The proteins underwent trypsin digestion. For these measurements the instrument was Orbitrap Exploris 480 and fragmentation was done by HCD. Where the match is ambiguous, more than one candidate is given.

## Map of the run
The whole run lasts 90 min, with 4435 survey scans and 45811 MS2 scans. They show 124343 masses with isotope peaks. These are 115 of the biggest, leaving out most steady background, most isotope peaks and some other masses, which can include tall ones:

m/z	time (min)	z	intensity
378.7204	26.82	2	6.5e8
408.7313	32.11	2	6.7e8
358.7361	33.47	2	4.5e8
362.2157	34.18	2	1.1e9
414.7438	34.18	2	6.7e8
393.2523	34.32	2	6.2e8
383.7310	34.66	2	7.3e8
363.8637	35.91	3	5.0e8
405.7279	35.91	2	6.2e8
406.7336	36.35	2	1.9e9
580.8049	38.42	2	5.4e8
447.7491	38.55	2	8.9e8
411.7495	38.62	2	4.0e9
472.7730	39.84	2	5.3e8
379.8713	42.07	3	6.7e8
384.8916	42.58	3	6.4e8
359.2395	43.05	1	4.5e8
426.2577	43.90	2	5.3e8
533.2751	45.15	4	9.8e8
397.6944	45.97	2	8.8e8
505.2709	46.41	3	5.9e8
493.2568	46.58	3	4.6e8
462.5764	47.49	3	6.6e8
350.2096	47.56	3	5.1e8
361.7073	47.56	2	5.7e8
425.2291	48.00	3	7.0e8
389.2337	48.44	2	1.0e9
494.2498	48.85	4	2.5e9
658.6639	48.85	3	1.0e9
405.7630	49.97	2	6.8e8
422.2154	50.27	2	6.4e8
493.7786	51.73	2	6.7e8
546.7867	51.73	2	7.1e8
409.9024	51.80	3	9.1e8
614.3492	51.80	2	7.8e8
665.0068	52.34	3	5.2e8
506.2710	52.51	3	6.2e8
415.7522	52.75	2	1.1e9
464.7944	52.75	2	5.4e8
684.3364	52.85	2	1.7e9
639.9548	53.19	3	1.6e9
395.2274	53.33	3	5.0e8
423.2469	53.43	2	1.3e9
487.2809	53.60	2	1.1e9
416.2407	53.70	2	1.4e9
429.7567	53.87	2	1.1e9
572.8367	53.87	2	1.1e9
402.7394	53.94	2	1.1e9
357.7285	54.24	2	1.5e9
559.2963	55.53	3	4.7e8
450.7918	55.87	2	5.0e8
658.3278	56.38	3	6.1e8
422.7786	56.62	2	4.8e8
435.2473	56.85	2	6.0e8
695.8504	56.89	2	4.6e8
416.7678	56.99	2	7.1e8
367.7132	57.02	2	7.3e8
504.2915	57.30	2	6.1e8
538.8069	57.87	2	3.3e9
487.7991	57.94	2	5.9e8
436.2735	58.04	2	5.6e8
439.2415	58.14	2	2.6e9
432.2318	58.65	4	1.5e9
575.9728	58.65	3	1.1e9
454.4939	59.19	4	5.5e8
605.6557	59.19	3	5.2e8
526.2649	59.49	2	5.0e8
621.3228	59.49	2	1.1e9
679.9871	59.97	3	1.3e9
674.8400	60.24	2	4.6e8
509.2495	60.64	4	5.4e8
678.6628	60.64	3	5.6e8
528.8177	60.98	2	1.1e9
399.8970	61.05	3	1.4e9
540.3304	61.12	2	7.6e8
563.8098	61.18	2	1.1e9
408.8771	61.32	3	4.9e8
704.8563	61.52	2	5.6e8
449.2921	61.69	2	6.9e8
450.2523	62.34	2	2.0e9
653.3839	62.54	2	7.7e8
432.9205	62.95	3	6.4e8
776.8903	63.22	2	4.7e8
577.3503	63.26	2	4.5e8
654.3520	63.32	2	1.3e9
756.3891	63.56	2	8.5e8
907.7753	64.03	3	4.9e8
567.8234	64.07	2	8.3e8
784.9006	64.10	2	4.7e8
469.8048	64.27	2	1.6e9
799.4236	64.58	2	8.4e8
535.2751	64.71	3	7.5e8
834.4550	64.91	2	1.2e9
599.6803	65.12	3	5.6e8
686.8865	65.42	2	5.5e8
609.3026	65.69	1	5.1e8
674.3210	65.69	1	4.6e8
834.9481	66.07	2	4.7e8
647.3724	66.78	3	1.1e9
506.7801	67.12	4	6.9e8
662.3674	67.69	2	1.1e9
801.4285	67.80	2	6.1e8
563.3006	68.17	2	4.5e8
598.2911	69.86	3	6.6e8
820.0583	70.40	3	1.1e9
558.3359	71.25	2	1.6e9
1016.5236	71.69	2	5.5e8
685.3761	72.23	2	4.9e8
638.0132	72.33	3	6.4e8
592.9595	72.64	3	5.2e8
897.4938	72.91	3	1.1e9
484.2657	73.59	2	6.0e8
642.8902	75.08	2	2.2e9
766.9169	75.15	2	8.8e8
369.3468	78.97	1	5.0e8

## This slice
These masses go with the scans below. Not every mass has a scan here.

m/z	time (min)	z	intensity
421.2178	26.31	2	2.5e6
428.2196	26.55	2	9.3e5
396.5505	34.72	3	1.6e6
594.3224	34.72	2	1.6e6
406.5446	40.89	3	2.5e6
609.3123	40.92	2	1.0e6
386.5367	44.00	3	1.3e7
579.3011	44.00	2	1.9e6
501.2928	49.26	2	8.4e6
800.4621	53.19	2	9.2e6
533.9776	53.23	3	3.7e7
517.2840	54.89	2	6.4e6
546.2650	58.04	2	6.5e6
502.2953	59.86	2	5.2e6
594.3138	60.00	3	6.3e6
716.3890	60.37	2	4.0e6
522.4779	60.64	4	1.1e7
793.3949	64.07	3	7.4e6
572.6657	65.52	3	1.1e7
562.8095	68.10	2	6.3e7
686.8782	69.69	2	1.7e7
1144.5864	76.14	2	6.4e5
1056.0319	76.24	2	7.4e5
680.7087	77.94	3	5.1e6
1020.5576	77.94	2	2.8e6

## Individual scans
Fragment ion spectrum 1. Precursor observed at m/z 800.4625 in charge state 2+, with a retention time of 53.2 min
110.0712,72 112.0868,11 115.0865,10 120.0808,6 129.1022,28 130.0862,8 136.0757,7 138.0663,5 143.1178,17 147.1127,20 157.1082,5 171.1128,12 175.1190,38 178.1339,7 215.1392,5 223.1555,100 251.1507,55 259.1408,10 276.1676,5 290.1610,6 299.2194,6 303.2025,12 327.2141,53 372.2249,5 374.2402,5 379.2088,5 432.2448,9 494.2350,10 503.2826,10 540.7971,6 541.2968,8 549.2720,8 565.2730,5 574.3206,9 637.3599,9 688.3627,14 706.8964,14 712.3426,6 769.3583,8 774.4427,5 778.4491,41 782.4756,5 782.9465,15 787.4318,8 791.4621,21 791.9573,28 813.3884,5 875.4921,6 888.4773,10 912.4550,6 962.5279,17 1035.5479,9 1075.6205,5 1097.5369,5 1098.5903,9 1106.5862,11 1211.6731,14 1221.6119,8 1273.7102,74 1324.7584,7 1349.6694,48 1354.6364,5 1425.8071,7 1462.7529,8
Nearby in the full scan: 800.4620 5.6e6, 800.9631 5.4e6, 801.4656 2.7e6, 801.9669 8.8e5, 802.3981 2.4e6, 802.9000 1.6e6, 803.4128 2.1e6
Possible sequences: {"GIRPTLSTNGTLITR": 0.99}
Fragment matches: 175.1190 -> y1, 276.1676 -> y2, 774.4427 -> y7, 875.4921 -> y8, 962.5279 -> y9, 1075.6205 -> y10, 1273.7102 -> y12, 637.3599 -> y12^2, 171.1128 -> b2, 327.2141 -> b3, 1098.5903 -> b11, 1211.6731 -> b12, 1324.7584 -> b13, 1425.8071 -> b14, 157.1082 -> y1-18, 259.1408 -> y2-17, 372.2249 -> y3-17, 706.8964 -> y13-17^2, 540.7971 -> b11-18^2, 143.1178 -> a2, 299.2194 -> a3, 791.4621 -> precursor-18^2, 112.0868 -> imm R-17, 791.9573 -> precursor-18^2+i
Likely interfering peptide: HIGADAFTVNAAEGVK/2 at m/z 800.41, with 147.1127 -> y1, 251.1507 -> b2, 303.2025 -> y3, 379.2088 -> b4, 432.2448 -> y4, 494.2350 -> b5, 503.2826 -> y5, 565.2730 -> b6, 574.3206 -> y6, 688.3627 -> y7, 712.3426 -> b7, 787.4318 -> y8, 813.3884 -> b8, 888.4773 -> y9, 912.4550 -> b9, 1035.5479 -> y10, 1097.5369 -> b11, 1106.5862 -> y11, 1221.6119 -> y12, 1349.6694 -> y14, 1354.6364 -> b14, 1462.7529 -> y15

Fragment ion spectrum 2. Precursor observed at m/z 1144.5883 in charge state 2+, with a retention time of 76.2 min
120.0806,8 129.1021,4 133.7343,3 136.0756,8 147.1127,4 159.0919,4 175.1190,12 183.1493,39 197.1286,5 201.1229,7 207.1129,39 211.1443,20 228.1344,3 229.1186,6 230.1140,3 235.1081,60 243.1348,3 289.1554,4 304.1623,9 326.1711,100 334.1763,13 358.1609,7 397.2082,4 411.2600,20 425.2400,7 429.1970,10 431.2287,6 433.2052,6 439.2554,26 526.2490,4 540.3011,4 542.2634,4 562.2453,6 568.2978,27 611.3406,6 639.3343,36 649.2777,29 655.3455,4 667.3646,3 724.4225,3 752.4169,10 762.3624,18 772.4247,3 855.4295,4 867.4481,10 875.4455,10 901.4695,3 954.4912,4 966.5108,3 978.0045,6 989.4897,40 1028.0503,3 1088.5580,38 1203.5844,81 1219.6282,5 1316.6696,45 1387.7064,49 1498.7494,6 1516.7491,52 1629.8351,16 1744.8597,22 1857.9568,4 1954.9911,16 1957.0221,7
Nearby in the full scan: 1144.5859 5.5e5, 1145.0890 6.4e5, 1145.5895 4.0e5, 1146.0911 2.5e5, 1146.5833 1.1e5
Possible sequences: {"SFVPIDIEAIDVNLLSEEER": 0.99}
Fragment matches: 175.1190 -> y1, 304.1623 -> y2, 433.2052 -> y3, 562.2453 -> y4, 649.2777 -> y5, 762.3624 -> y6, 875.4455 -> y7, 989.4897 -> y8, 1088.5580 -> y9, 1203.5844 -> y10, 1316.6696 -> y11, 1387.7064 -> y12, 1516.7491 -> y13, 1629.8351 -> y14, 1744.8597 -> y15, 1857.9568 -> y16, 1954.9911 -> y17, 978.0045 -> y17^2, 235.1081 -> b2, 334.1763 -> b3, 431.2287 -> b4, 772.4247 -> b7, 901.4695 -> b8, 1498.7494 -> y13-18, 954.4912 -> b9-18, 207.1129 -> a2, 183.1493 -> int(PI-28), 197.1286 -> int(VP), 201.1229 -> int(LS), 211.1443 -> int(PI), 228.1344 -> int(NL), 229.1186 -> int(ID), 243.1348 -> int(IE), 326.1711 -> int(PID), 358.1609 -> int(DIE), 425.2400 -> int(VPID), 429.1970 -> int(DIEA), 439.2554 -> int(PIDI), 568.2978 -> int(PIDIE), 639.3343 -> int(PIDIEA), 120.0806 -> imm F

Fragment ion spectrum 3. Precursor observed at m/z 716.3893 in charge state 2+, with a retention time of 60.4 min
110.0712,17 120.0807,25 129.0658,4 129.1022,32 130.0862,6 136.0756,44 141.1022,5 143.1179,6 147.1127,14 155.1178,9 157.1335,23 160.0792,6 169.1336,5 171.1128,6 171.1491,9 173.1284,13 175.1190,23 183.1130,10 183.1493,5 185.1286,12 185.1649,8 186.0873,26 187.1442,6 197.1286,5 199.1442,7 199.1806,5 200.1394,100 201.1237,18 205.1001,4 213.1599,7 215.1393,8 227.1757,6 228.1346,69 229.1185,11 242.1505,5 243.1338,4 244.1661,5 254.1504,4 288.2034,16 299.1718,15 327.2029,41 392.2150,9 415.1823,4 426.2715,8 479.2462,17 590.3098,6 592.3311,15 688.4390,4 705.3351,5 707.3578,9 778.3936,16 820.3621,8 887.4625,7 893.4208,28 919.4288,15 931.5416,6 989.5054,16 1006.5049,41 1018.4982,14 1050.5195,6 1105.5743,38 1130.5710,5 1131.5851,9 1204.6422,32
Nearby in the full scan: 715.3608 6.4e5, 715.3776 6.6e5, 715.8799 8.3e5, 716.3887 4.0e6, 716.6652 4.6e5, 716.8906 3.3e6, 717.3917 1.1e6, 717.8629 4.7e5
Possible sequences: {"NIVVLDADLSGSTK": 0.99}
Fragment matches: 147.1127 -> y1, 392.2150 -> y4, 479.2462 -> y5, 592.3311 -> y6, 707.3578 -> y7, 778.3936 -> y8, 893.4208 -> y9, 1006.5049 -> y10, 1105.5743 -> y11, 1204.6422 -> y12, 228.1346 -> b2, 327.2029 -> b3, 426.2715 -> b4, 129.1022 -> y1-18, 130.0862 -> y1-17, 200.1394 -> a2, 171.1491 -> int(VV-28), 173.1284 -> int(LS-28), 183.1130 -> int(LS-18), 185.1649 -> int(IV-28), 199.1442 -> int(VV), 201.1237 -> int(LS), 213.1599 -> int(IV), 229.1185 -> int(LD), 415.1823 -> int(LDAD)

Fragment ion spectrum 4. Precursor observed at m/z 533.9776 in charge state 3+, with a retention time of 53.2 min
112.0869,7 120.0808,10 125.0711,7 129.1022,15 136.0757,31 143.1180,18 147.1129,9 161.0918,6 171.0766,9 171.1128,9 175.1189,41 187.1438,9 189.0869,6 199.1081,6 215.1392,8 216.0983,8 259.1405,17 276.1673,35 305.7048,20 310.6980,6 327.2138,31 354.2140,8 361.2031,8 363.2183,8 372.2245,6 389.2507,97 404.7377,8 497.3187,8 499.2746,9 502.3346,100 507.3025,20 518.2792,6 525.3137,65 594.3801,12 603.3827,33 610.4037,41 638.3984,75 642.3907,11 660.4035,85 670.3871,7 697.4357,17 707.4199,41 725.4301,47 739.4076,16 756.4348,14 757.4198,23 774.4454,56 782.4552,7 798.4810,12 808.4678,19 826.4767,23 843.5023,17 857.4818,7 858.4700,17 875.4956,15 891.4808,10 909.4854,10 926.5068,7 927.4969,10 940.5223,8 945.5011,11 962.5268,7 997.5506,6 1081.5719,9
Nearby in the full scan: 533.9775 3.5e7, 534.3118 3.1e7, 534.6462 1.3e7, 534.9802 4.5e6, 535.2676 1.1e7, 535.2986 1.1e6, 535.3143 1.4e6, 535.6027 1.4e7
The same neutral mass as scan 1, at another charge and at about the same time. Recurring here: scan 1's b2, b3, y1, y2, y7, y8 and y9.
Possible sequences: {"GIRPTLSTNGTLITR": 0.99}
Fragment matches: 175.1189 -> y1, 276.1673 -> y2, 389.2507 -> y3, 502.3346 -> y4, 603.3827 -> y5, 660.4035 -> y6, 774.4454 -> y7, 875.4956 -> y8, 962.5268 -> y9, 171.1128 -> b2, 327.2138 -> b3, 525.3137 -> b5, 638.3984 -> b6, 725.4301 -> b7, 363.2183 -> b7^2, 826.4767 -> b8, 940.5223 -> b9, 997.5506 -> b10, 499.2746 -> b10^2, 259.1405 -> y2-17, 372.2245 -> y3-17, 642.3907 -> y6-18, 756.4348 -> y7-18, 757.4198 -> y7-17, 857.4818 -> y8-18, 858.4700 -> y8-17, 945.5011 -> y9-17, 507.3025 -> b5-18, 310.6980 -> b6-18^2, 707.4199 -> b7-18, 354.2140 -> b7-18^2, 808.4678 -> b8-18, 404.7377 -> b8-18^2, 1081.5719 -> b11-17, 143.1180 -> a2, 497.3187 -> a5, 610.4037 -> a6, 697.4357 -> a7, 798.4810 -> a8, 161.0918 -> int(ST-28), 171.0766 -> int(ST-18), 187.1438 -> int(TL-28), 189.0869 -> int(ST), 199.1081 -> int(PT), 215.1392 -> int(TL), 216.0983 -> int(TN), 112.0869 -> imm R-17

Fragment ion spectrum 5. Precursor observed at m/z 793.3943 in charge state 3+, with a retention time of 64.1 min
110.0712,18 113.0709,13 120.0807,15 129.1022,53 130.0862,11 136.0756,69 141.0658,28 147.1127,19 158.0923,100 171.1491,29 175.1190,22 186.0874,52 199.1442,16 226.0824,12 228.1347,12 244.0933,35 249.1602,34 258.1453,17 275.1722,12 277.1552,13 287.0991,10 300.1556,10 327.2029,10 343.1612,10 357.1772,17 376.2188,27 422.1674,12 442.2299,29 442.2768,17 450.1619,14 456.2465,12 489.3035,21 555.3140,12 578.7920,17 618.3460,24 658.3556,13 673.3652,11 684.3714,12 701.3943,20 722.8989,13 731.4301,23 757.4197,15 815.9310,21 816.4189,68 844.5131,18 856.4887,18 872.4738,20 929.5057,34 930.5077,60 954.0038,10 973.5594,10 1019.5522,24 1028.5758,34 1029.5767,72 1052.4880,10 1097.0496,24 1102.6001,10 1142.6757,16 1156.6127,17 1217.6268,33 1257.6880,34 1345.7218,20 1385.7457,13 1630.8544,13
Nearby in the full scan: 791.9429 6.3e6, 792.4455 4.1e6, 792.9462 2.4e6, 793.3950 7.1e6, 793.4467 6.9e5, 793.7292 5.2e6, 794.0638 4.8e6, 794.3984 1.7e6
Possible sequences: {"NAGDNYIADVKDEELLELTQK": 0.99}
Fragment matches: 147.1127 -> y1, 275.1722 -> y2, 376.2188 -> y3, 489.3035 -> y4, 618.3460 -> y5, 731.4301 -> y6, 844.5131 -> y7, 973.5594 -> y8, 1102.6001 -> y9, 1217.6268 -> y10, 1345.7218 -> y11, 673.3652 -> y11^2, 722.8989 -> y12^2, 1630.8544 -> y14, 815.9310 -> y14^2, 872.4738 -> y15^2, 954.0038 -> y16^2, 1097.0496 -> y19^2, 186.0874 -> b2, 129.1022 -> y1-18, 130.0862 -> y1-17, 258.1453 -> y2-17, 226.0824 -> b3-17, 158.0923 -> a2, 244.0933 -> int(AGD), 287.0991 -> int(GDN), 300.1556 -> int(IAD), 450.1619 -> int(GDNY), 136.0756 -> imm Y

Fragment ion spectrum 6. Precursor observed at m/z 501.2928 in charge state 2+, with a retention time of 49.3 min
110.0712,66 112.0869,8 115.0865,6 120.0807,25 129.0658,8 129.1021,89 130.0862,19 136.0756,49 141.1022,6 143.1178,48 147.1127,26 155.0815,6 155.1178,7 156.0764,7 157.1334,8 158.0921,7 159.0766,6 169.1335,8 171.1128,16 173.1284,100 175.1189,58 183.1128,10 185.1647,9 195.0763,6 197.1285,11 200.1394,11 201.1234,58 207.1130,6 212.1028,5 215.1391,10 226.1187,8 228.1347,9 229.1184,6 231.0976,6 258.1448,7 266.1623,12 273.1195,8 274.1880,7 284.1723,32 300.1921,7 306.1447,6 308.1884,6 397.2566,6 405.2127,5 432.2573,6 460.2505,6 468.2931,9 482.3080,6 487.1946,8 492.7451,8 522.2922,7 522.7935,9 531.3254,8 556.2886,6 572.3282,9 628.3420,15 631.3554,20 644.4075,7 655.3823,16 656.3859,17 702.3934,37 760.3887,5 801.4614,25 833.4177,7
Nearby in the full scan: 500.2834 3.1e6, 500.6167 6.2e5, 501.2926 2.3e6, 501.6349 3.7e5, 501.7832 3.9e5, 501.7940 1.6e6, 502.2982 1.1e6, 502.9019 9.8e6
Possible sequences: {"SLVAYAIHK": 0.99}
Fragment matches: 147.1127 -> y1, 284.1723 -> y2, 397.2566 -> y3, 468.2931 -> y4, 631.3554 -> y5, 702.3934 -> y6, 801.4614 -> y7, 201.1234 -> b2, 300.1921 -> b3, 129.1021 -> y1-18, 130.0862 -> y1-17, 266.1623 -> y2-18, 183.1128 -> b2-18, 173.1284 -> a2, 143.1178 -> int(VA-28), 171.1128 -> int(VA), 306.1447 -> int(AYA), 405.2127 -> int(VAYA), 110.0712 -> imm H, 136.0756 -> imm Y

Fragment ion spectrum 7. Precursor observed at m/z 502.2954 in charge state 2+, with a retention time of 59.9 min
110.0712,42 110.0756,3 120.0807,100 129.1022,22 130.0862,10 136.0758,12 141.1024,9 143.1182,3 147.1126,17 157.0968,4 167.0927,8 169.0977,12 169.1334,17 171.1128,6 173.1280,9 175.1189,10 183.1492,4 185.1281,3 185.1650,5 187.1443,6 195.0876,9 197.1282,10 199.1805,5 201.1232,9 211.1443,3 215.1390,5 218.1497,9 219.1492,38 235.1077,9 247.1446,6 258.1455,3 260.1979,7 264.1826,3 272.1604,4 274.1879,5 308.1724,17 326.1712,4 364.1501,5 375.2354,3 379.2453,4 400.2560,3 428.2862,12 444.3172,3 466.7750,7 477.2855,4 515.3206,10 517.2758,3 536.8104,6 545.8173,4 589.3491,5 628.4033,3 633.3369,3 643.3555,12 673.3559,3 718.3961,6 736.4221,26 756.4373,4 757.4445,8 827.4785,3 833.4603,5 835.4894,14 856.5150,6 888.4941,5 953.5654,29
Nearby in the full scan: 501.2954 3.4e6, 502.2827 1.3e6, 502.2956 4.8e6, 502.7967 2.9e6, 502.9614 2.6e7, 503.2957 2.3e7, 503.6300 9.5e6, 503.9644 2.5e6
Possible sequences: {"APVYEALLK": 0.99}
Fragment matches: 147.1126 -> y1, 260.1979 -> y2, 444.3172 -> y4, 736.4221 -> y6, 835.4894 -> y7, 466.7750 -> y8^2, 169.0977 -> b2, 129.1022 -> y1-18, 130.0862 -> y1-17, 141.1024 -> a2, 136.0758 -> imm Y

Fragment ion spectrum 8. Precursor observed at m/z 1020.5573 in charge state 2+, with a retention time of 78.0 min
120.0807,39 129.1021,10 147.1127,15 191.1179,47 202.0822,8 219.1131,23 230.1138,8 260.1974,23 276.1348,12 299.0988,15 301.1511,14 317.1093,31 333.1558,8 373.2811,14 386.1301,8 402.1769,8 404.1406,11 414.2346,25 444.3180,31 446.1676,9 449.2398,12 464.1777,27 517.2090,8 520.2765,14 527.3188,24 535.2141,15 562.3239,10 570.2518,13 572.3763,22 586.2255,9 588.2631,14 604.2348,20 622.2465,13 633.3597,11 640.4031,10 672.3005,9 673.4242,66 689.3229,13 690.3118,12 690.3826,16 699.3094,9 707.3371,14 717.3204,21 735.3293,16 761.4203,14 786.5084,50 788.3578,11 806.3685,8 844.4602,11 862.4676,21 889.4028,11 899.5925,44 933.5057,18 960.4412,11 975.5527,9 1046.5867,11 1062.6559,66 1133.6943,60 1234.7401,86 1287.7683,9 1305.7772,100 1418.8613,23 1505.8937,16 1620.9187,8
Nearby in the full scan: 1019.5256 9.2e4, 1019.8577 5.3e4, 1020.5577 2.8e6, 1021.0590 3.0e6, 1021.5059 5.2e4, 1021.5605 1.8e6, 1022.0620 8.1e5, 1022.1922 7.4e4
Possible sequences: {"AFGGSDSLATAYIITQAILK": 0.99}
Fragment matches: 147.1127 -> y1, 260.1974 -> y2, 373.2811 -> y3, 444.3180 -> y4, 572.3763 -> y5, 673.4242 -> y6, 786.5084 -> y7, 899.5925 -> y8, 1062.6559 -> y9, 1133.6943 -> y10, 1234.7401 -> y11, 1305.7772 -> y12, 1418.8613 -> y13, 1505.8937 -> y14, 1620.9187 -> y15, 219.1131 -> b2, 276.1348 -> b3, 333.1558 -> b4, 535.2141 -> b6, 622.2465 -> b7, 735.3293 -> b8, 806.3685 -> b9, 129.1021 -> y1-18, 1287.7683 -> y12-18, 402.1769 -> b5-18, 517.2090 -> b6-18, 604.2348 -> b7-18, 717.3204 -> b8-18, 788.3578 -> b9-18, 889.4028 -> b10-18, 960.4412 -> b11-18, 191.1179 -> a2, 707.3371 -> a8, 202.0822 -> int(GGS), 230.1138 -> int(TQ), 301.1511 -> int(TQA), 317.1093 -> int(GGSD), 414.2346 -> int(ITQA), 449.2398 -> int(TAYI), 120.0807 -> imm F

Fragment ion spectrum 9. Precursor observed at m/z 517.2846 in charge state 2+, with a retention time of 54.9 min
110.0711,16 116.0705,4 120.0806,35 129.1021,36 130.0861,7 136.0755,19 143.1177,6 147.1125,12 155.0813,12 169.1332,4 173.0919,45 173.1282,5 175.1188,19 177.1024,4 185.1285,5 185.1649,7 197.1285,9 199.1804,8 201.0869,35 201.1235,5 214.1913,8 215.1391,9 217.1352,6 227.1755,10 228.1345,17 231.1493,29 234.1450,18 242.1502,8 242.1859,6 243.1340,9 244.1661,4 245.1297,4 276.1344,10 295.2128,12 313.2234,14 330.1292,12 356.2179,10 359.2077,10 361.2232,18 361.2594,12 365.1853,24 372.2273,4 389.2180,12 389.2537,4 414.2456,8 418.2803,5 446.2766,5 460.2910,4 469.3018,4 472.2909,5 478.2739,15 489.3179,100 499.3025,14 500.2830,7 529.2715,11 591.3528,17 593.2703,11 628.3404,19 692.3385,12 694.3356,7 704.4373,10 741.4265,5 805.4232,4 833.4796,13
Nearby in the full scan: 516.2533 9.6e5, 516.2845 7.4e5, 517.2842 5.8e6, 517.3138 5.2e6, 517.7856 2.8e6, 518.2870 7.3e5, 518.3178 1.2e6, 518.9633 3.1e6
Possible sequences: {"AEEIIIMSK": 0.99}
Fragment matches: 147.1125 -> y1, 234.1450 -> y2, 365.1853 -> y3, 478.2739 -> y4, 591.3528 -> y5, 704.4373 -> y6, 833.4796 -> y7, 201.0869 -> b2, 330.1292 -> b3, 129.1021 -> y1-18, 130.0861 -> y1-17, 173.0919 -> a2, 356.2179 -> int(EII), 469.3018 -> int(EIII)

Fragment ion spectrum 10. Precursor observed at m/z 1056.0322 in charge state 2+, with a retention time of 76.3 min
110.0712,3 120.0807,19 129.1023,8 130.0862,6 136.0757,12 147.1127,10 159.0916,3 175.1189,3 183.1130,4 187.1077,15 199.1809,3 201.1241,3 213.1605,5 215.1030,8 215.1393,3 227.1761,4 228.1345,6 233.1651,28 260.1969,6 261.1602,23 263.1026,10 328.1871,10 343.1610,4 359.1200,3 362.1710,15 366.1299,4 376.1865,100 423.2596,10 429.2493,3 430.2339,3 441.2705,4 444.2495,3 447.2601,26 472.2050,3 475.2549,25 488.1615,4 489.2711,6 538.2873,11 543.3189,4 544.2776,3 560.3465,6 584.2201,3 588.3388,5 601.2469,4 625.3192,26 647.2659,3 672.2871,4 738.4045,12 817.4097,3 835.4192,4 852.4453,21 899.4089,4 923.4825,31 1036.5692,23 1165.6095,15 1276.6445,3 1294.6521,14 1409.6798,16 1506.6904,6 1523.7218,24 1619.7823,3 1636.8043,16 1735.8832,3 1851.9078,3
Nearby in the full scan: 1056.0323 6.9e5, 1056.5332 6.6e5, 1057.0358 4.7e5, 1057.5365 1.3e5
Possible sequences: {"LFDVLNDEELANLSDYLK": 0.99}
Fragment matches: 147.1127 -> y1, 260.1969 -> y2, 423.2596 -> y3, 538.2873 -> y4, 625.3192 -> y5, 738.4045 -> y6, 852.4453 -> y7, 923.4825 -> y8, 1036.5692 -> y9, 1165.6095 -> y10, 1294.6521 -> y11, 1409.6798 -> y12, 1523.7218 -> y13, 1636.8043 -> y14, 1735.8832 -> y15, 261.1602 -> b2, 376.1865 -> b3, 475.2549 -> b4, 588.3388 -> b5, 817.4097 -> b7, 129.1023 -> y1-18, 130.0862 -> y1-17, 835.4192 -> y7-17, 1276.6445 -> y11-18, 1506.6904 -> y13-17, 1619.7823 -> y14-17, 233.1651 -> a2, 447.2601 -> a4, 560.3465 -> a5, 183.1130 -> int(LS-18), 187.1077 -> int(DV-28), 201.1241 -> int(LS), 213.1605 -> int(VL), 215.1030 -> int(DV), 228.1345 -> int(LN), 263.1026 -> int(FD), 328.1871 -> int(DVL), 343.1610 -> int(LND), 359.1200 -> int(NDE), 362.1710 -> int(FDV), 366.1299 -> int(SDY), 472.2050 -> int(LNDE), 488.1615 -> int(NDEE), 120.0807 -> imm F, 136.0757 -> imm Y

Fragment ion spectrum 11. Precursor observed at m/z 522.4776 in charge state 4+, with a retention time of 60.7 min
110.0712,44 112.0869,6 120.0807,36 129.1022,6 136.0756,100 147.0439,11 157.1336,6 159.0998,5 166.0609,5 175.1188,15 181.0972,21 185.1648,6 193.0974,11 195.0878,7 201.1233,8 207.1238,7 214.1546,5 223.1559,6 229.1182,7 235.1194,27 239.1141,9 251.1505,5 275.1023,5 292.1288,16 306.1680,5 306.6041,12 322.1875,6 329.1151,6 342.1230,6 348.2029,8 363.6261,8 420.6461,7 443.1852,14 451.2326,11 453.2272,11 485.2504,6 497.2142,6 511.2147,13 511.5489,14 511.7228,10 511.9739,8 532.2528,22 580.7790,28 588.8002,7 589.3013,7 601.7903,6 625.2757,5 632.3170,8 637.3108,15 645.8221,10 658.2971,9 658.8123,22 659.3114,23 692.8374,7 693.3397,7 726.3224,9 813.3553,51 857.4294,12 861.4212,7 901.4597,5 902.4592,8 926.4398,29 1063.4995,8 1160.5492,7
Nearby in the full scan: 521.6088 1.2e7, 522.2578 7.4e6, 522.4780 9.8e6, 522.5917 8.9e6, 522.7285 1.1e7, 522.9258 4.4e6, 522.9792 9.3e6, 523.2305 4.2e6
Possible sequences: no reliable match
Some peaks fit a peptide that may have been co-isolated: YQIPHISTGDMFR/3 at m/z 522.26, with 175.1188 -> y1, 292.1288 -> b2, 322.1875 -> y2, 453.2272 -> y3, 625.2757 -> y5, 726.3224 -> y6, 813.3553 -> y7, 926.4398 -> y8, 1063.4995 -> y9, 1160.5492 -> y10

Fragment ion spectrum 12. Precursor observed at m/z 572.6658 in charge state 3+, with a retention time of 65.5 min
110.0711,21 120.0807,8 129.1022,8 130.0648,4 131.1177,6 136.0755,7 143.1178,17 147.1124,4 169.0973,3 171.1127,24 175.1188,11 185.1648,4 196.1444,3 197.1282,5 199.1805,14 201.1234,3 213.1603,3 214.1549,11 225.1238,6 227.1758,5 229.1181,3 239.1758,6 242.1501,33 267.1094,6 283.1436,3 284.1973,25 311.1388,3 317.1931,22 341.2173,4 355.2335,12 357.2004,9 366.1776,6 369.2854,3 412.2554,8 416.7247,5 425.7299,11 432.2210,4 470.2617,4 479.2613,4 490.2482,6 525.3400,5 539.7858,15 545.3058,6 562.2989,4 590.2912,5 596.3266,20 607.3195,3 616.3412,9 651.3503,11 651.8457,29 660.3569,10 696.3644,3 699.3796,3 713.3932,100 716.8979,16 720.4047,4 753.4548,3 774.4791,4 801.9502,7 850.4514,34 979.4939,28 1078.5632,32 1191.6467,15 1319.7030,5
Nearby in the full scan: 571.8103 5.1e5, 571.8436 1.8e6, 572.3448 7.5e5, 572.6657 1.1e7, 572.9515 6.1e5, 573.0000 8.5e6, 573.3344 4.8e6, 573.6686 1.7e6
Possible sequences: {"IGIIQIVEHPALDAAR": 0.99}
Fragment matches: 175.1188 -> y1, 317.1931 -> y3, 432.2210 -> y4, 545.3058 -> y5, 616.3412 -> y6, 713.3932 -> y7, 357.2004 -> y7^2, 850.4514 -> y8, 425.7299 -> y8^2, 979.4939 -> y9, 490.2482 -> y9^2, 1078.5632 -> y10, 539.7858 -> y10^2, 1191.6467 -> y11, 596.3266 -> y11^2, 1319.7030 -> y12, 660.3569 -> y12^2, 716.8979 -> y13^2, 801.9502 -> y15^2, 171.1127 -> b2, 284.1973 -> b3, 525.3400 -> b5, 696.3644 -> y7-17, 416.7247 -> y8-18^2, 651.3503 -> y12-18^2, 651.8457 -> y12-17^2, 143.1178 -> a2, 169.0973 -> int(PA), 185.1648 -> int(IV-28), 199.1805 -> int(II-28), 201.1234 -> int(VE-28), 213.1603 -> int(IV), 214.1549 -> int(IQ-28), 227.1758 -> int(II), 229.1181 -> int(VE), 242.1501 -> int(IQ), 267.1094 -> int(EH), 341.2173 -> int(QIV), 355.2335 -> int(IIQ), 366.1776 -> int(VEH), 412.2554 -> int(GIIQ), 470.2617 -> int(QIVE), 479.2613 -> int(IVEH), 110.0711 -> imm H

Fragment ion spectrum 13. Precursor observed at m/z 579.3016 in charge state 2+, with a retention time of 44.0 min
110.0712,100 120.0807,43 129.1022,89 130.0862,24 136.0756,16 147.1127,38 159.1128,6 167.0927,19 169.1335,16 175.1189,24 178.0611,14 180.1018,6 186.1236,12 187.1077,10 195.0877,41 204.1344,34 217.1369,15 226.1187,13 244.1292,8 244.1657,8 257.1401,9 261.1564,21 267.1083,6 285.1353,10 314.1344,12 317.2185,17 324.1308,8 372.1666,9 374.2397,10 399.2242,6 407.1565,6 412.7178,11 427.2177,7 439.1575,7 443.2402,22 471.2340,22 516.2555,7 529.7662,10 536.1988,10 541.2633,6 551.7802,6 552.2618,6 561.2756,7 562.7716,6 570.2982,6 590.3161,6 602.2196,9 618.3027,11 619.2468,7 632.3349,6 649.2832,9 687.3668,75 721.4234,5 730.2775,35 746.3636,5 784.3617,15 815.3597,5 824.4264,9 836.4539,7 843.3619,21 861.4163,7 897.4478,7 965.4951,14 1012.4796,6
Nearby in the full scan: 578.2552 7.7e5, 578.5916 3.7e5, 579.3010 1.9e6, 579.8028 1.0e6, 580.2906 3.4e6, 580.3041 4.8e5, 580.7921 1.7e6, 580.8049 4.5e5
Possible sequences: {"VSFHPSEINK": 0.99}
Fragment matches: 147.1127 -> y1, 261.1564 -> y2, 374.2397 -> y3, 590.3161 -> y5, 687.3668 -> y6, 824.4264 -> y7, 412.7178 -> y7^2, 529.7662 -> y9^2, 187.1077 -> b2, 471.2340 -> b4, 784.3617 -> b7, 897.4478 -> b8, 129.1022 -> y1-18, 130.0862 -> y1-17, 244.1292 -> y2-17, 159.1128 -> a2, 443.2402 -> a4, 570.2982 -> precursor-18^2, 257.1401 -> int(FH-28), 285.1353 -> int(FH), 314.1344 -> int(PSE), 372.1666 -> int(SFH), 427.2177 -> int(PSEI), 541.2633 -> int(PSEIN), 110.0712 -> imm H, 120.0807 -> imm F
Likely interfering peptide: GHEDYQIIGK/2 at m/z 580.29, with 195.0877 -> b2, 204.1344 -> y2, 317.2185 -> y3, 324.1308 -> b3, 439.1575 -> b4, 602.2196 -> b5, 721.4234 -> y6, 730.2775 -> b6, 836.4539 -> y7, 843.3619 -> b7, 965.4951 -> y8

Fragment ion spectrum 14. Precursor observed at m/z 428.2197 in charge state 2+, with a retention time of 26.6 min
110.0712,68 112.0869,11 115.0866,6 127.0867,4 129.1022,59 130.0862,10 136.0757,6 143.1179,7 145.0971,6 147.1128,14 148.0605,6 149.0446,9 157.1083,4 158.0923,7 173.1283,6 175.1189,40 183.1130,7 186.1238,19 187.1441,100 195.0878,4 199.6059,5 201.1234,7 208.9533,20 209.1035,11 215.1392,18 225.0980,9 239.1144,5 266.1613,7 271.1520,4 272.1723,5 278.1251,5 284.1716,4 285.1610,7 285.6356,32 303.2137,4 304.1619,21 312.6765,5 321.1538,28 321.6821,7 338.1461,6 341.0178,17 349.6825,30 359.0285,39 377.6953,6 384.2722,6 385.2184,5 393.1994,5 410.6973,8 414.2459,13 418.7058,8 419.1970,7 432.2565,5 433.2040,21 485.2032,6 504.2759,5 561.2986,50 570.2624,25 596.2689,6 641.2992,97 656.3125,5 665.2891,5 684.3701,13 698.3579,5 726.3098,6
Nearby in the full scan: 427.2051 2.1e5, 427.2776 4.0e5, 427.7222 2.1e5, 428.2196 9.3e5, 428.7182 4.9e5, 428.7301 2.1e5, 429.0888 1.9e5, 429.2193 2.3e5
Possible sequences: {"TIAHEER": 0.99}
Fragment matches: 175.1189 -> y1, 304.1619 -> y2, 433.2040 -> y3, 570.2624 -> y4, 285.6356 -> y4^2, 641.2992 -> y5, 321.1538 -> y5^2, 377.6953 -> y6^2, 215.1392 -> b2, 157.1083 -> y1-18, 158.0923 -> y1-17, 187.1441 -> a2, 209.1035 -> int(AH), 338.1461 -> int(AHE), 110.0712 -> imm H, 112.0869 -> imm R-17

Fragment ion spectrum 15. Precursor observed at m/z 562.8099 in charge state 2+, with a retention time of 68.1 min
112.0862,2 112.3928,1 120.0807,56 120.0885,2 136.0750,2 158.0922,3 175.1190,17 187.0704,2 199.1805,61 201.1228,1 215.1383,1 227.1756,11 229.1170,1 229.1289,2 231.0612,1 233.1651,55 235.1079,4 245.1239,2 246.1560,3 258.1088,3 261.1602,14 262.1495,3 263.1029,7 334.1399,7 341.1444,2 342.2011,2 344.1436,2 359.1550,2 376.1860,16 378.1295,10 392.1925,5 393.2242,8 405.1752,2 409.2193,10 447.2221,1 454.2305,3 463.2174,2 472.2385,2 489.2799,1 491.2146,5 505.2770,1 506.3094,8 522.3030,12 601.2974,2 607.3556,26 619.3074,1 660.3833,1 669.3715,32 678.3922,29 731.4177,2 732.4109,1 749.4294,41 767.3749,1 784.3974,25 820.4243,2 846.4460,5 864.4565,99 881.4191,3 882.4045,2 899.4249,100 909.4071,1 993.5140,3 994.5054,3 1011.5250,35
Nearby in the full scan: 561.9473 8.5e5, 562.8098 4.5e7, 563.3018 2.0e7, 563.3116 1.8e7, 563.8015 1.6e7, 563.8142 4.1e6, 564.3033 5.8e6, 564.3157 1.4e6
Possible sequences: {"IFDAATLFAR": 0.99}
Fragment matches: 175.1190 -> y1, 246.1560 -> y2, 393.2242 -> y3, 506.3094 -> y4, 607.3556 -> y5, 678.3922 -> y6, 749.4294 -> y7, 864.4565 -> y8, 1011.5250 -> y9, 261.1602 -> b2, 376.1860 -> b3, 447.2221 -> b4, 619.3074 -> b6, 158.0922 -> y1-17, 229.1289 -> y2-17, 489.2799 -> y4-17, 660.3833 -> y6-18, 731.4177 -> y7-18, 846.4460 -> y8-18, 993.5140 -> y9-18, 994.5054 -> y9-17, 601.2974 -> b6-18, 233.1651 -> a2, 187.0704 -> int(DA), 215.1383 -> int(TL), 235.1079 -> int(FD-28), 258.1088 -> int(DAA), 263.1029 -> int(FD), 334.1399 -> int(FDA), 359.1550 -> int(DAAT), 405.1752 -> int(FDAA), 112.0862 -> imm R-17, 120.0807 -> imm F
Likely interfering peptide: LIDDFIFSR/2 at m/z 563.30, with 227.1756 -> b2, 262.1495 -> y2, 342.2011 -> b3, 409.2193 -> y3, 522.3030 -> y4, 669.3715 -> y5, 784.3974 -> y6, 899.4249 -> y7

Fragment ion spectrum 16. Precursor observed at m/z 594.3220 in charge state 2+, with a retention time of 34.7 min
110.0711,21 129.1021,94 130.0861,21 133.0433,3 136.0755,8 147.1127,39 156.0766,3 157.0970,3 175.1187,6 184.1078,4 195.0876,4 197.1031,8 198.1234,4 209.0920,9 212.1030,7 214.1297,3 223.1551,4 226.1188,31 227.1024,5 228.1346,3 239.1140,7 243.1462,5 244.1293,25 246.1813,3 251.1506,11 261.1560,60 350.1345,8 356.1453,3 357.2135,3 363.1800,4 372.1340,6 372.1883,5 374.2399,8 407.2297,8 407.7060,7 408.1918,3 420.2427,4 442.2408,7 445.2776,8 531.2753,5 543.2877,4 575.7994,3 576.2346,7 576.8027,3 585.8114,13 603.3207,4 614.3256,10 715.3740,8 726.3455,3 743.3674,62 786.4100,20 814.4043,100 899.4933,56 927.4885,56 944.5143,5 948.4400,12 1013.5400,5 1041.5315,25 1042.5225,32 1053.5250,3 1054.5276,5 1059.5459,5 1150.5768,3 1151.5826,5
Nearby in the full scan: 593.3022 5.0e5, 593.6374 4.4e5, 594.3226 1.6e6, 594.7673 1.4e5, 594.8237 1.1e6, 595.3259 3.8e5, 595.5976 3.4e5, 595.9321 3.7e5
Possible sequences: {"GRVETAEAINK": 0.99}
Fragment matches: 147.1127 -> y1, 261.1560 -> y2, 374.2399 -> y3, 445.2776 -> y4, 214.1297 -> b2, 442.2408 -> b4, 543.2877 -> b5, 614.3256 -> b6, 743.3674 -> b7, 372.1883 -> b7^2, 814.4043 -> b8, 407.7060 -> b8^2, 927.4885 -> b9, 1041.5315 -> b10, 129.1021 -> y1-18, 130.0861 -> y1-17, 243.1462 -> y2-18, 244.1293 -> y2-17, 357.2135 -> y3-17, 197.1031 -> b2-17, 726.3455 -> b7-17, 363.1800 -> b7-18^2, 715.3740 -> a7, 786.4100 -> a8, 899.4933 -> a9, 1013.5400 -> a10, 585.8114 -> precursor-17^2, 228.1346 -> int(IN)

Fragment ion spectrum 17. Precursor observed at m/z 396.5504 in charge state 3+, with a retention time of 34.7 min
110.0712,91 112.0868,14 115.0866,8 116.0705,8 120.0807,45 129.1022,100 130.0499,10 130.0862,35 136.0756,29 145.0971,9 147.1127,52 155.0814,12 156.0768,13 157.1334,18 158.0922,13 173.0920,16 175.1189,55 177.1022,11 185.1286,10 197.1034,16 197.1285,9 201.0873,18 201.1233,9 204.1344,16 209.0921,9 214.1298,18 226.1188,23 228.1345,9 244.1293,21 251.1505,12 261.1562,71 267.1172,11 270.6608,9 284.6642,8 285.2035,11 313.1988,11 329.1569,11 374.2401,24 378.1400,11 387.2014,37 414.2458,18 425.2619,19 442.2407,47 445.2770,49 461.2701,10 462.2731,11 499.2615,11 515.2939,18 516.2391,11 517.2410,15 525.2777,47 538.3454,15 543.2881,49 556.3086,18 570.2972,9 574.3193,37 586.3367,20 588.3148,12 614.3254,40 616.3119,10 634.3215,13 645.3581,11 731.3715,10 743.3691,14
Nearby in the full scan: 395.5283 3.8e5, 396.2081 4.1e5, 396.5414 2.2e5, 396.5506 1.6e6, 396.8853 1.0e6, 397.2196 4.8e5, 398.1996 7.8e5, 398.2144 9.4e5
Same neutral mass as scan 16, in a different charge state and at about the same time. Shared peaks include scan 16's b4, b5, b6, b7, y1, y2, y3 and y4.
Possible sequences: {"GRVETAEAINK": 0.99}
Fragment matches: 147.1127 -> y1, 261.1562 -> y2, 374.2401 -> y3, 445.2770 -> y4, 574.3193 -> y5, 645.3581 -> y6, 214.1298 -> b2, 313.1988 -> b3, 442.2407 -> b4, 543.2881 -> b5, 614.3254 -> b6, 743.3691 -> b7, 129.1022 -> y1-18, 130.0862 -> y1-17, 244.1293 -> y2-17, 556.3086 -> y5-18, 197.1034 -> b2-17, 525.2777 -> b5-18, 285.2035 -> a3, 414.2458 -> a4, 515.2939 -> a5, 112.0868 -> imm R-17

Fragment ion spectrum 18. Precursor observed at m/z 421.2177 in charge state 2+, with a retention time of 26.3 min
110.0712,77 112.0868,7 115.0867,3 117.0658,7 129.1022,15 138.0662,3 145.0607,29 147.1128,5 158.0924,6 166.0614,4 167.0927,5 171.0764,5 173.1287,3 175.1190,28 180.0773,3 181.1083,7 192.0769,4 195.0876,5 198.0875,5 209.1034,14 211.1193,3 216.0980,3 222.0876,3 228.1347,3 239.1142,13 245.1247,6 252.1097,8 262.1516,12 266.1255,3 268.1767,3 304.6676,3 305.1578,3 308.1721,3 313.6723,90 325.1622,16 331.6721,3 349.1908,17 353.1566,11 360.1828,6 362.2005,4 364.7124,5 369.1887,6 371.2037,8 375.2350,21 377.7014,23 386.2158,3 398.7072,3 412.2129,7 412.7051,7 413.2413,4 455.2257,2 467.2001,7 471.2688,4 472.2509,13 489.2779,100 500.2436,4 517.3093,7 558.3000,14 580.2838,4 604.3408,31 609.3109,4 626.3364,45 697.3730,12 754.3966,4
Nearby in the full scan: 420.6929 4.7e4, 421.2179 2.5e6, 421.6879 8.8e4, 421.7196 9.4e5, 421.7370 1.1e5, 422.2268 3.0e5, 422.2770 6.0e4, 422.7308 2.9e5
Possible sequences: {"SGAHNLSR": 0.99}
Fragment matches: 175.1190 -> y1, 262.1516 -> y2, 375.2350 -> y3, 489.2779 -> y4, 626.3364 -> y5, 313.6723 -> y5^2, 697.3730 -> y6, 349.1908 -> y6^2, 754.3966 -> y7, 377.7014 -> y7^2, 145.0607 -> b2, 216.0980 -> b3, 353.1566 -> b4, 467.2001 -> b5, 580.2838 -> b6, 158.0924 -> y1-17, 245.1247 -> y2-17, 471.2688 -> y4-18, 472.2509 -> y4-17, 609.3109 -> y5-17, 304.6676 -> y5-18^2, 305.1578 -> y5-17^2, 369.1887 -> y7-17^2, 198.0875 -> b3-18, 117.0658 -> a2, 325.1622 -> a4, 412.2129 -> precursor-18^2, 412.7051 -> precursor-17^2, 181.1083 -> int(AH-28), 209.1034 -> int(AH), 228.1347 -> int(NL), 252.1097 -> int(HN), 266.1255 -> int(GAH), 110.0712 -> imm H, 112.0868 -> imm R-17

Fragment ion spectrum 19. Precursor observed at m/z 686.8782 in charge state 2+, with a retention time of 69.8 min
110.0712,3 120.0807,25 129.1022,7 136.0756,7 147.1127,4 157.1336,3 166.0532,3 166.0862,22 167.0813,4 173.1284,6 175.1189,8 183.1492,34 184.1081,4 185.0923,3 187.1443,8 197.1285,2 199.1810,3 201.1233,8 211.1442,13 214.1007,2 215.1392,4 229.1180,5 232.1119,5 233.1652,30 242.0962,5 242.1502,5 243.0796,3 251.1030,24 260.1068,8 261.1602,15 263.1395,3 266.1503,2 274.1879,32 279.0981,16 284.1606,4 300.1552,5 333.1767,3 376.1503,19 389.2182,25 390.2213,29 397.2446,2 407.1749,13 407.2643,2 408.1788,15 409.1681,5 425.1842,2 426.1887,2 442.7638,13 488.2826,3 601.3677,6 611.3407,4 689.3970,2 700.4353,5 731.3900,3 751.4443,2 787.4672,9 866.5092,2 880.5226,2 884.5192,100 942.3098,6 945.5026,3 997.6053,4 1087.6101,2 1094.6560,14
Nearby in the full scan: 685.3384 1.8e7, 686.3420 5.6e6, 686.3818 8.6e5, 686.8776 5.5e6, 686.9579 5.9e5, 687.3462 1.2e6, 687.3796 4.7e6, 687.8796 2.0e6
Possible sequences: {"DYPIPSVIVDVR": 0.99}
Fragment matches: 175.1189 -> y1, 274.1879 -> y2, 389.2182 -> y3, 488.2826 -> y4, 601.3677 -> y5, 700.4353 -> y6, 787.4672 -> y7, 884.5192 -> y8, 442.7638 -> y8^2, 997.6053 -> y9, 1094.6560 -> y10, 279.0981 -> b2, 376.1503 -> b3, 866.5092 -> y8-18, 251.1030 -> a2, 167.0813 -> int(PS-18), 183.1492 -> int(PI-28), 185.0923 -> int(PS), 211.1442 -> int(PI), 266.1503 -> int(PSV-18), 284.1606 -> int(PSV), 397.2446 -> int(IPSV), 611.3407 -> int(PSVIVD), 136.0756 -> imm Y

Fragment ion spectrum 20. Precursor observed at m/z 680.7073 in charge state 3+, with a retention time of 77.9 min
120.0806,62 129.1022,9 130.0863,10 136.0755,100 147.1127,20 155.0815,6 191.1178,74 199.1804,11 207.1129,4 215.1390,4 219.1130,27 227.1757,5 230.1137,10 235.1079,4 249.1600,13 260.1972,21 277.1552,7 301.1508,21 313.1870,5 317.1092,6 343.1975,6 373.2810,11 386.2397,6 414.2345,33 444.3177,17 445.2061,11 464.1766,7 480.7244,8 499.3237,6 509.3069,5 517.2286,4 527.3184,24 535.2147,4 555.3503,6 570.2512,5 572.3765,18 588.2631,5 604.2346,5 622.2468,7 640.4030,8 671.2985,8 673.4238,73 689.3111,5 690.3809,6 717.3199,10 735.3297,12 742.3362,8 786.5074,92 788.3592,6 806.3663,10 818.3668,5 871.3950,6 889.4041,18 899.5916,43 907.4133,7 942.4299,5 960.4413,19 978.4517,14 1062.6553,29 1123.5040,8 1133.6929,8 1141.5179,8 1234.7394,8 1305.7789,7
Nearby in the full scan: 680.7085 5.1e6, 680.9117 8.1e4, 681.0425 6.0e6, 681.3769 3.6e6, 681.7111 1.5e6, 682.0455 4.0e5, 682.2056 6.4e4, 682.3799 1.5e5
The same neutral mass as scan 8, in a different charge state and at about the same time. Recurring here: that scan's y5, y6, y7, y8, y9, y10, y11 and y12.
Possible sequences: {"AFGGSDSLATAYIITQAILK": 0.99}
Fragment matches: 147.1127 -> y1, 260.1972 -> y2, 373.2810 -> y3, 444.3177 -> y4, 572.3765 -> y5, 673.4238 -> y6, 786.5074 -> y7, 899.5916 -> y8, 1062.6553 -> y9, 1133.6929 -> y10, 1234.7394 -> y11, 1305.7789 -> y12, 219.1130 -> b2, 535.2147 -> b6, 622.2468 -> b7, 735.3297 -> b8, 806.3663 -> b9, 907.4133 -> b10, 978.4517 -> b11, 1141.5179 -> b12, 129.1022 -> y1-18, 130.0863 -> y1-17, 555.3503 -> y5-17, 604.2346 -> b7-18, 717.3199 -> b8-18, 788.3592 -> b9-18, 889.4041 -> b10-18, 960.4413 -> b11-18, 1123.5040 -> b12-18, 191.1178 -> a2, 199.1804 -> int(II-28), 207.1129 -> int(AY-28), 215.1390 -> int(IT), 227.1757 -> int(II), 230.1137 -> int(TQ), 235.1079 -> int(AY), 249.1600 -> int(YI-28), 277.1552 -> int(YI), 301.1508 -> int(TQA), 313.1870 -> int(QAI), 317.1092 -> int(GGSD), 343.1975 -> int(ITQ), 414.2345 -> int(ITQA), 120.0806 -> imm F, 136.0755 -> imm Y

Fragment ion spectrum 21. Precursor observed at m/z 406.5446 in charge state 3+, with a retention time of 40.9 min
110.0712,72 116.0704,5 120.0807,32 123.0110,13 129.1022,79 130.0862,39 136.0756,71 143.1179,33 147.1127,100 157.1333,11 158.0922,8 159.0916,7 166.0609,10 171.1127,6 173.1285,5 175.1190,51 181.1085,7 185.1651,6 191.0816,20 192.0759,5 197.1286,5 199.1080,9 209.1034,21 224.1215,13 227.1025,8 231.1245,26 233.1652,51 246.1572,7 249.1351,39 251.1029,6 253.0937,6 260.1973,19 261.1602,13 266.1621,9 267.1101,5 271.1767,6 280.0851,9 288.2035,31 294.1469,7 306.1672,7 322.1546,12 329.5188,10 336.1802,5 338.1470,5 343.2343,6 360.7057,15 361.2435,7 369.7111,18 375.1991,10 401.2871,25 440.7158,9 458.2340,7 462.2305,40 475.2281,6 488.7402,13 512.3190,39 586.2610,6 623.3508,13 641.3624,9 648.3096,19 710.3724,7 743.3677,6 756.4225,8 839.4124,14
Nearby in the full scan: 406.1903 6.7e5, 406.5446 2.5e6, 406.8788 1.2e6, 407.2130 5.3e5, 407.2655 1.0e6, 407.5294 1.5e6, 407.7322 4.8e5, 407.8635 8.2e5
Possible sequences: {"AVAHEAYDTLK": 0.99}
Fragment matches: 147.1127 -> y1, 260.1973 -> y2, 361.2435 -> y3, 710.3724 -> y6, 839.4124 -> y7, 488.7402 -> y8^2, 171.1127 -> b2, 129.1022 -> y1-18, 130.0862 -> y1-17, 343.2343 -> y3-18, 143.1179 -> a2, 338.1470 -> int(AHE), 110.0712 -> imm H, 136.0756 -> imm Y

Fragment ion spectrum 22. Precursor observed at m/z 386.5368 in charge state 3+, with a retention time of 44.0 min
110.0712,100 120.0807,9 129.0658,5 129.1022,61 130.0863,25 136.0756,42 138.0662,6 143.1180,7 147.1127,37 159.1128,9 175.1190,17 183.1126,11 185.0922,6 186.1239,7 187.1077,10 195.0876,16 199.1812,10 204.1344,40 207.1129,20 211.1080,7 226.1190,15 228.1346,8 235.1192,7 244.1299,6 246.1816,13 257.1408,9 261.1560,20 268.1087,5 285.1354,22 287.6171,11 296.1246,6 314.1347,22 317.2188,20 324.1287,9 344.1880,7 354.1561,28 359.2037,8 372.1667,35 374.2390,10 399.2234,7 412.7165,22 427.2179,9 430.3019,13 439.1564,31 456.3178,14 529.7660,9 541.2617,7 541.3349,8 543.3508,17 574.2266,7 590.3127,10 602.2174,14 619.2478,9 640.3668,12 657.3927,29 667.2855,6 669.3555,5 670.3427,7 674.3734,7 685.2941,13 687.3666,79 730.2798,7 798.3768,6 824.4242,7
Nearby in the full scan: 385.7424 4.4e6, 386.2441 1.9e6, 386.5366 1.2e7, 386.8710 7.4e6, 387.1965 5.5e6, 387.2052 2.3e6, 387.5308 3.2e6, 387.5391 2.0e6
Same neutral mass as scan 13, in a different charge state and at about the same time. Shared peaks include that scan's y1, y2, y3, y5, y6, y7, y7^2 and y9^2.
Possible sequences: {"VSFHPSEINK": 0.99}
Fragment matches: 147.1127 -> y1, 261.1560 -> y2, 374.2390 -> y3, 590.3127 -> y5, 687.3666 -> y6, 344.1880 -> y6^2, 824.4242 -> y7, 412.7165 -> y7^2, 529.7660 -> y9^2, 187.1077 -> b2, 129.1022 -> y1-18, 130.0863 -> y1-17, 244.1299 -> y2-17, 669.3555 -> y6-18, 670.3427 -> y6-17, 159.1128 -> a2, 296.1246 -> int(PSE-18), 314.1347 -> int(PSE), 354.1561 -> int(SFH-18), 372.1667 -> int(SFH), 427.2179 -> int(PSEI), 541.2617 -> int(PSEIN), 110.0712 -> imm H, 120.0807 -> imm F
Likely interfering peptide: GHEDYQIIGK/3 at m/z 387.20, with 195.0876 -> b2, 204.1344 -> y2, 317.2188 -> y3, 324.1287 -> b3, 430.3019 -> y4, 439.1564 -> b4, 602.2174 -> b5, 730.2798 -> b6

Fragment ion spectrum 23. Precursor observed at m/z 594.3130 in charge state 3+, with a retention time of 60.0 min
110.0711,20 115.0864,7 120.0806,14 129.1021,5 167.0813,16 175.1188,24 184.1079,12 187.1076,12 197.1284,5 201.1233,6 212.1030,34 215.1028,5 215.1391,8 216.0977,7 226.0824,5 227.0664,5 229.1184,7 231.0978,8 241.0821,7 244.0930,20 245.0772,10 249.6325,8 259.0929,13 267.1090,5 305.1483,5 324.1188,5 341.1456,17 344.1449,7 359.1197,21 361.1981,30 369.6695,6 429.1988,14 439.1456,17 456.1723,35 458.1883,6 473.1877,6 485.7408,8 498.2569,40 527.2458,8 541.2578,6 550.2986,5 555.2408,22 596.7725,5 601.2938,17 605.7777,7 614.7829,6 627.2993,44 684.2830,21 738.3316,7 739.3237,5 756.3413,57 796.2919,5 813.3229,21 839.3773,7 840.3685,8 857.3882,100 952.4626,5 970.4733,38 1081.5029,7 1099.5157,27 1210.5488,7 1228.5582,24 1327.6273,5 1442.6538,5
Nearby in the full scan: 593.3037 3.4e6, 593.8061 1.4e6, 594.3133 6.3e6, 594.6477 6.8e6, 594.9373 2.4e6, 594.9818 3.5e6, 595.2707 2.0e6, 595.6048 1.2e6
Possible sequences: unassigned

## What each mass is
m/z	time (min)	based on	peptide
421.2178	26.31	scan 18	SGAHNLSR
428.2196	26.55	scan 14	TIAHEER
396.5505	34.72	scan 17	GRVETAEAINK
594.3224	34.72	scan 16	GRVETAEAINK
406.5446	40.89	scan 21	AVAHEAYDTLK
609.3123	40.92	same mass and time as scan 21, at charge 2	AVAHEAYDTLK
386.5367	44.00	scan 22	VSFHPSEINK
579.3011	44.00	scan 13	VSFHPSEINK
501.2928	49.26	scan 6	SLVAYAIHK
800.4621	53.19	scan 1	GIRPTLSTNGTLITR
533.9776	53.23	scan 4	GIRPTLSTNGTLITR
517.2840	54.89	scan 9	AEEIIIMSK
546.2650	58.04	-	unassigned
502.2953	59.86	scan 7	APVYEALLK
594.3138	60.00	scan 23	unassigned
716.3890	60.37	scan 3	NIVVLDADLSGSTK
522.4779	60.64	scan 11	unassigned
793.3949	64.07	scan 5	NAGDNYIADVKDEELLELTQK
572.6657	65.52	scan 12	IGIIQIVEHPALDAAR
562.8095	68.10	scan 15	IFDAATLFAR
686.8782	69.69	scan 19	DYPIPSVIVDVR
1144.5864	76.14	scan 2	SFVPIDIEAIDVNLLSEEER
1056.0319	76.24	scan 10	LFDVLNDEELANLSDYLK
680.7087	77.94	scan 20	AFGGSDSLATAYIITQAILK
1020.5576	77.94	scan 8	AFGGSDSLATAYIITQAILK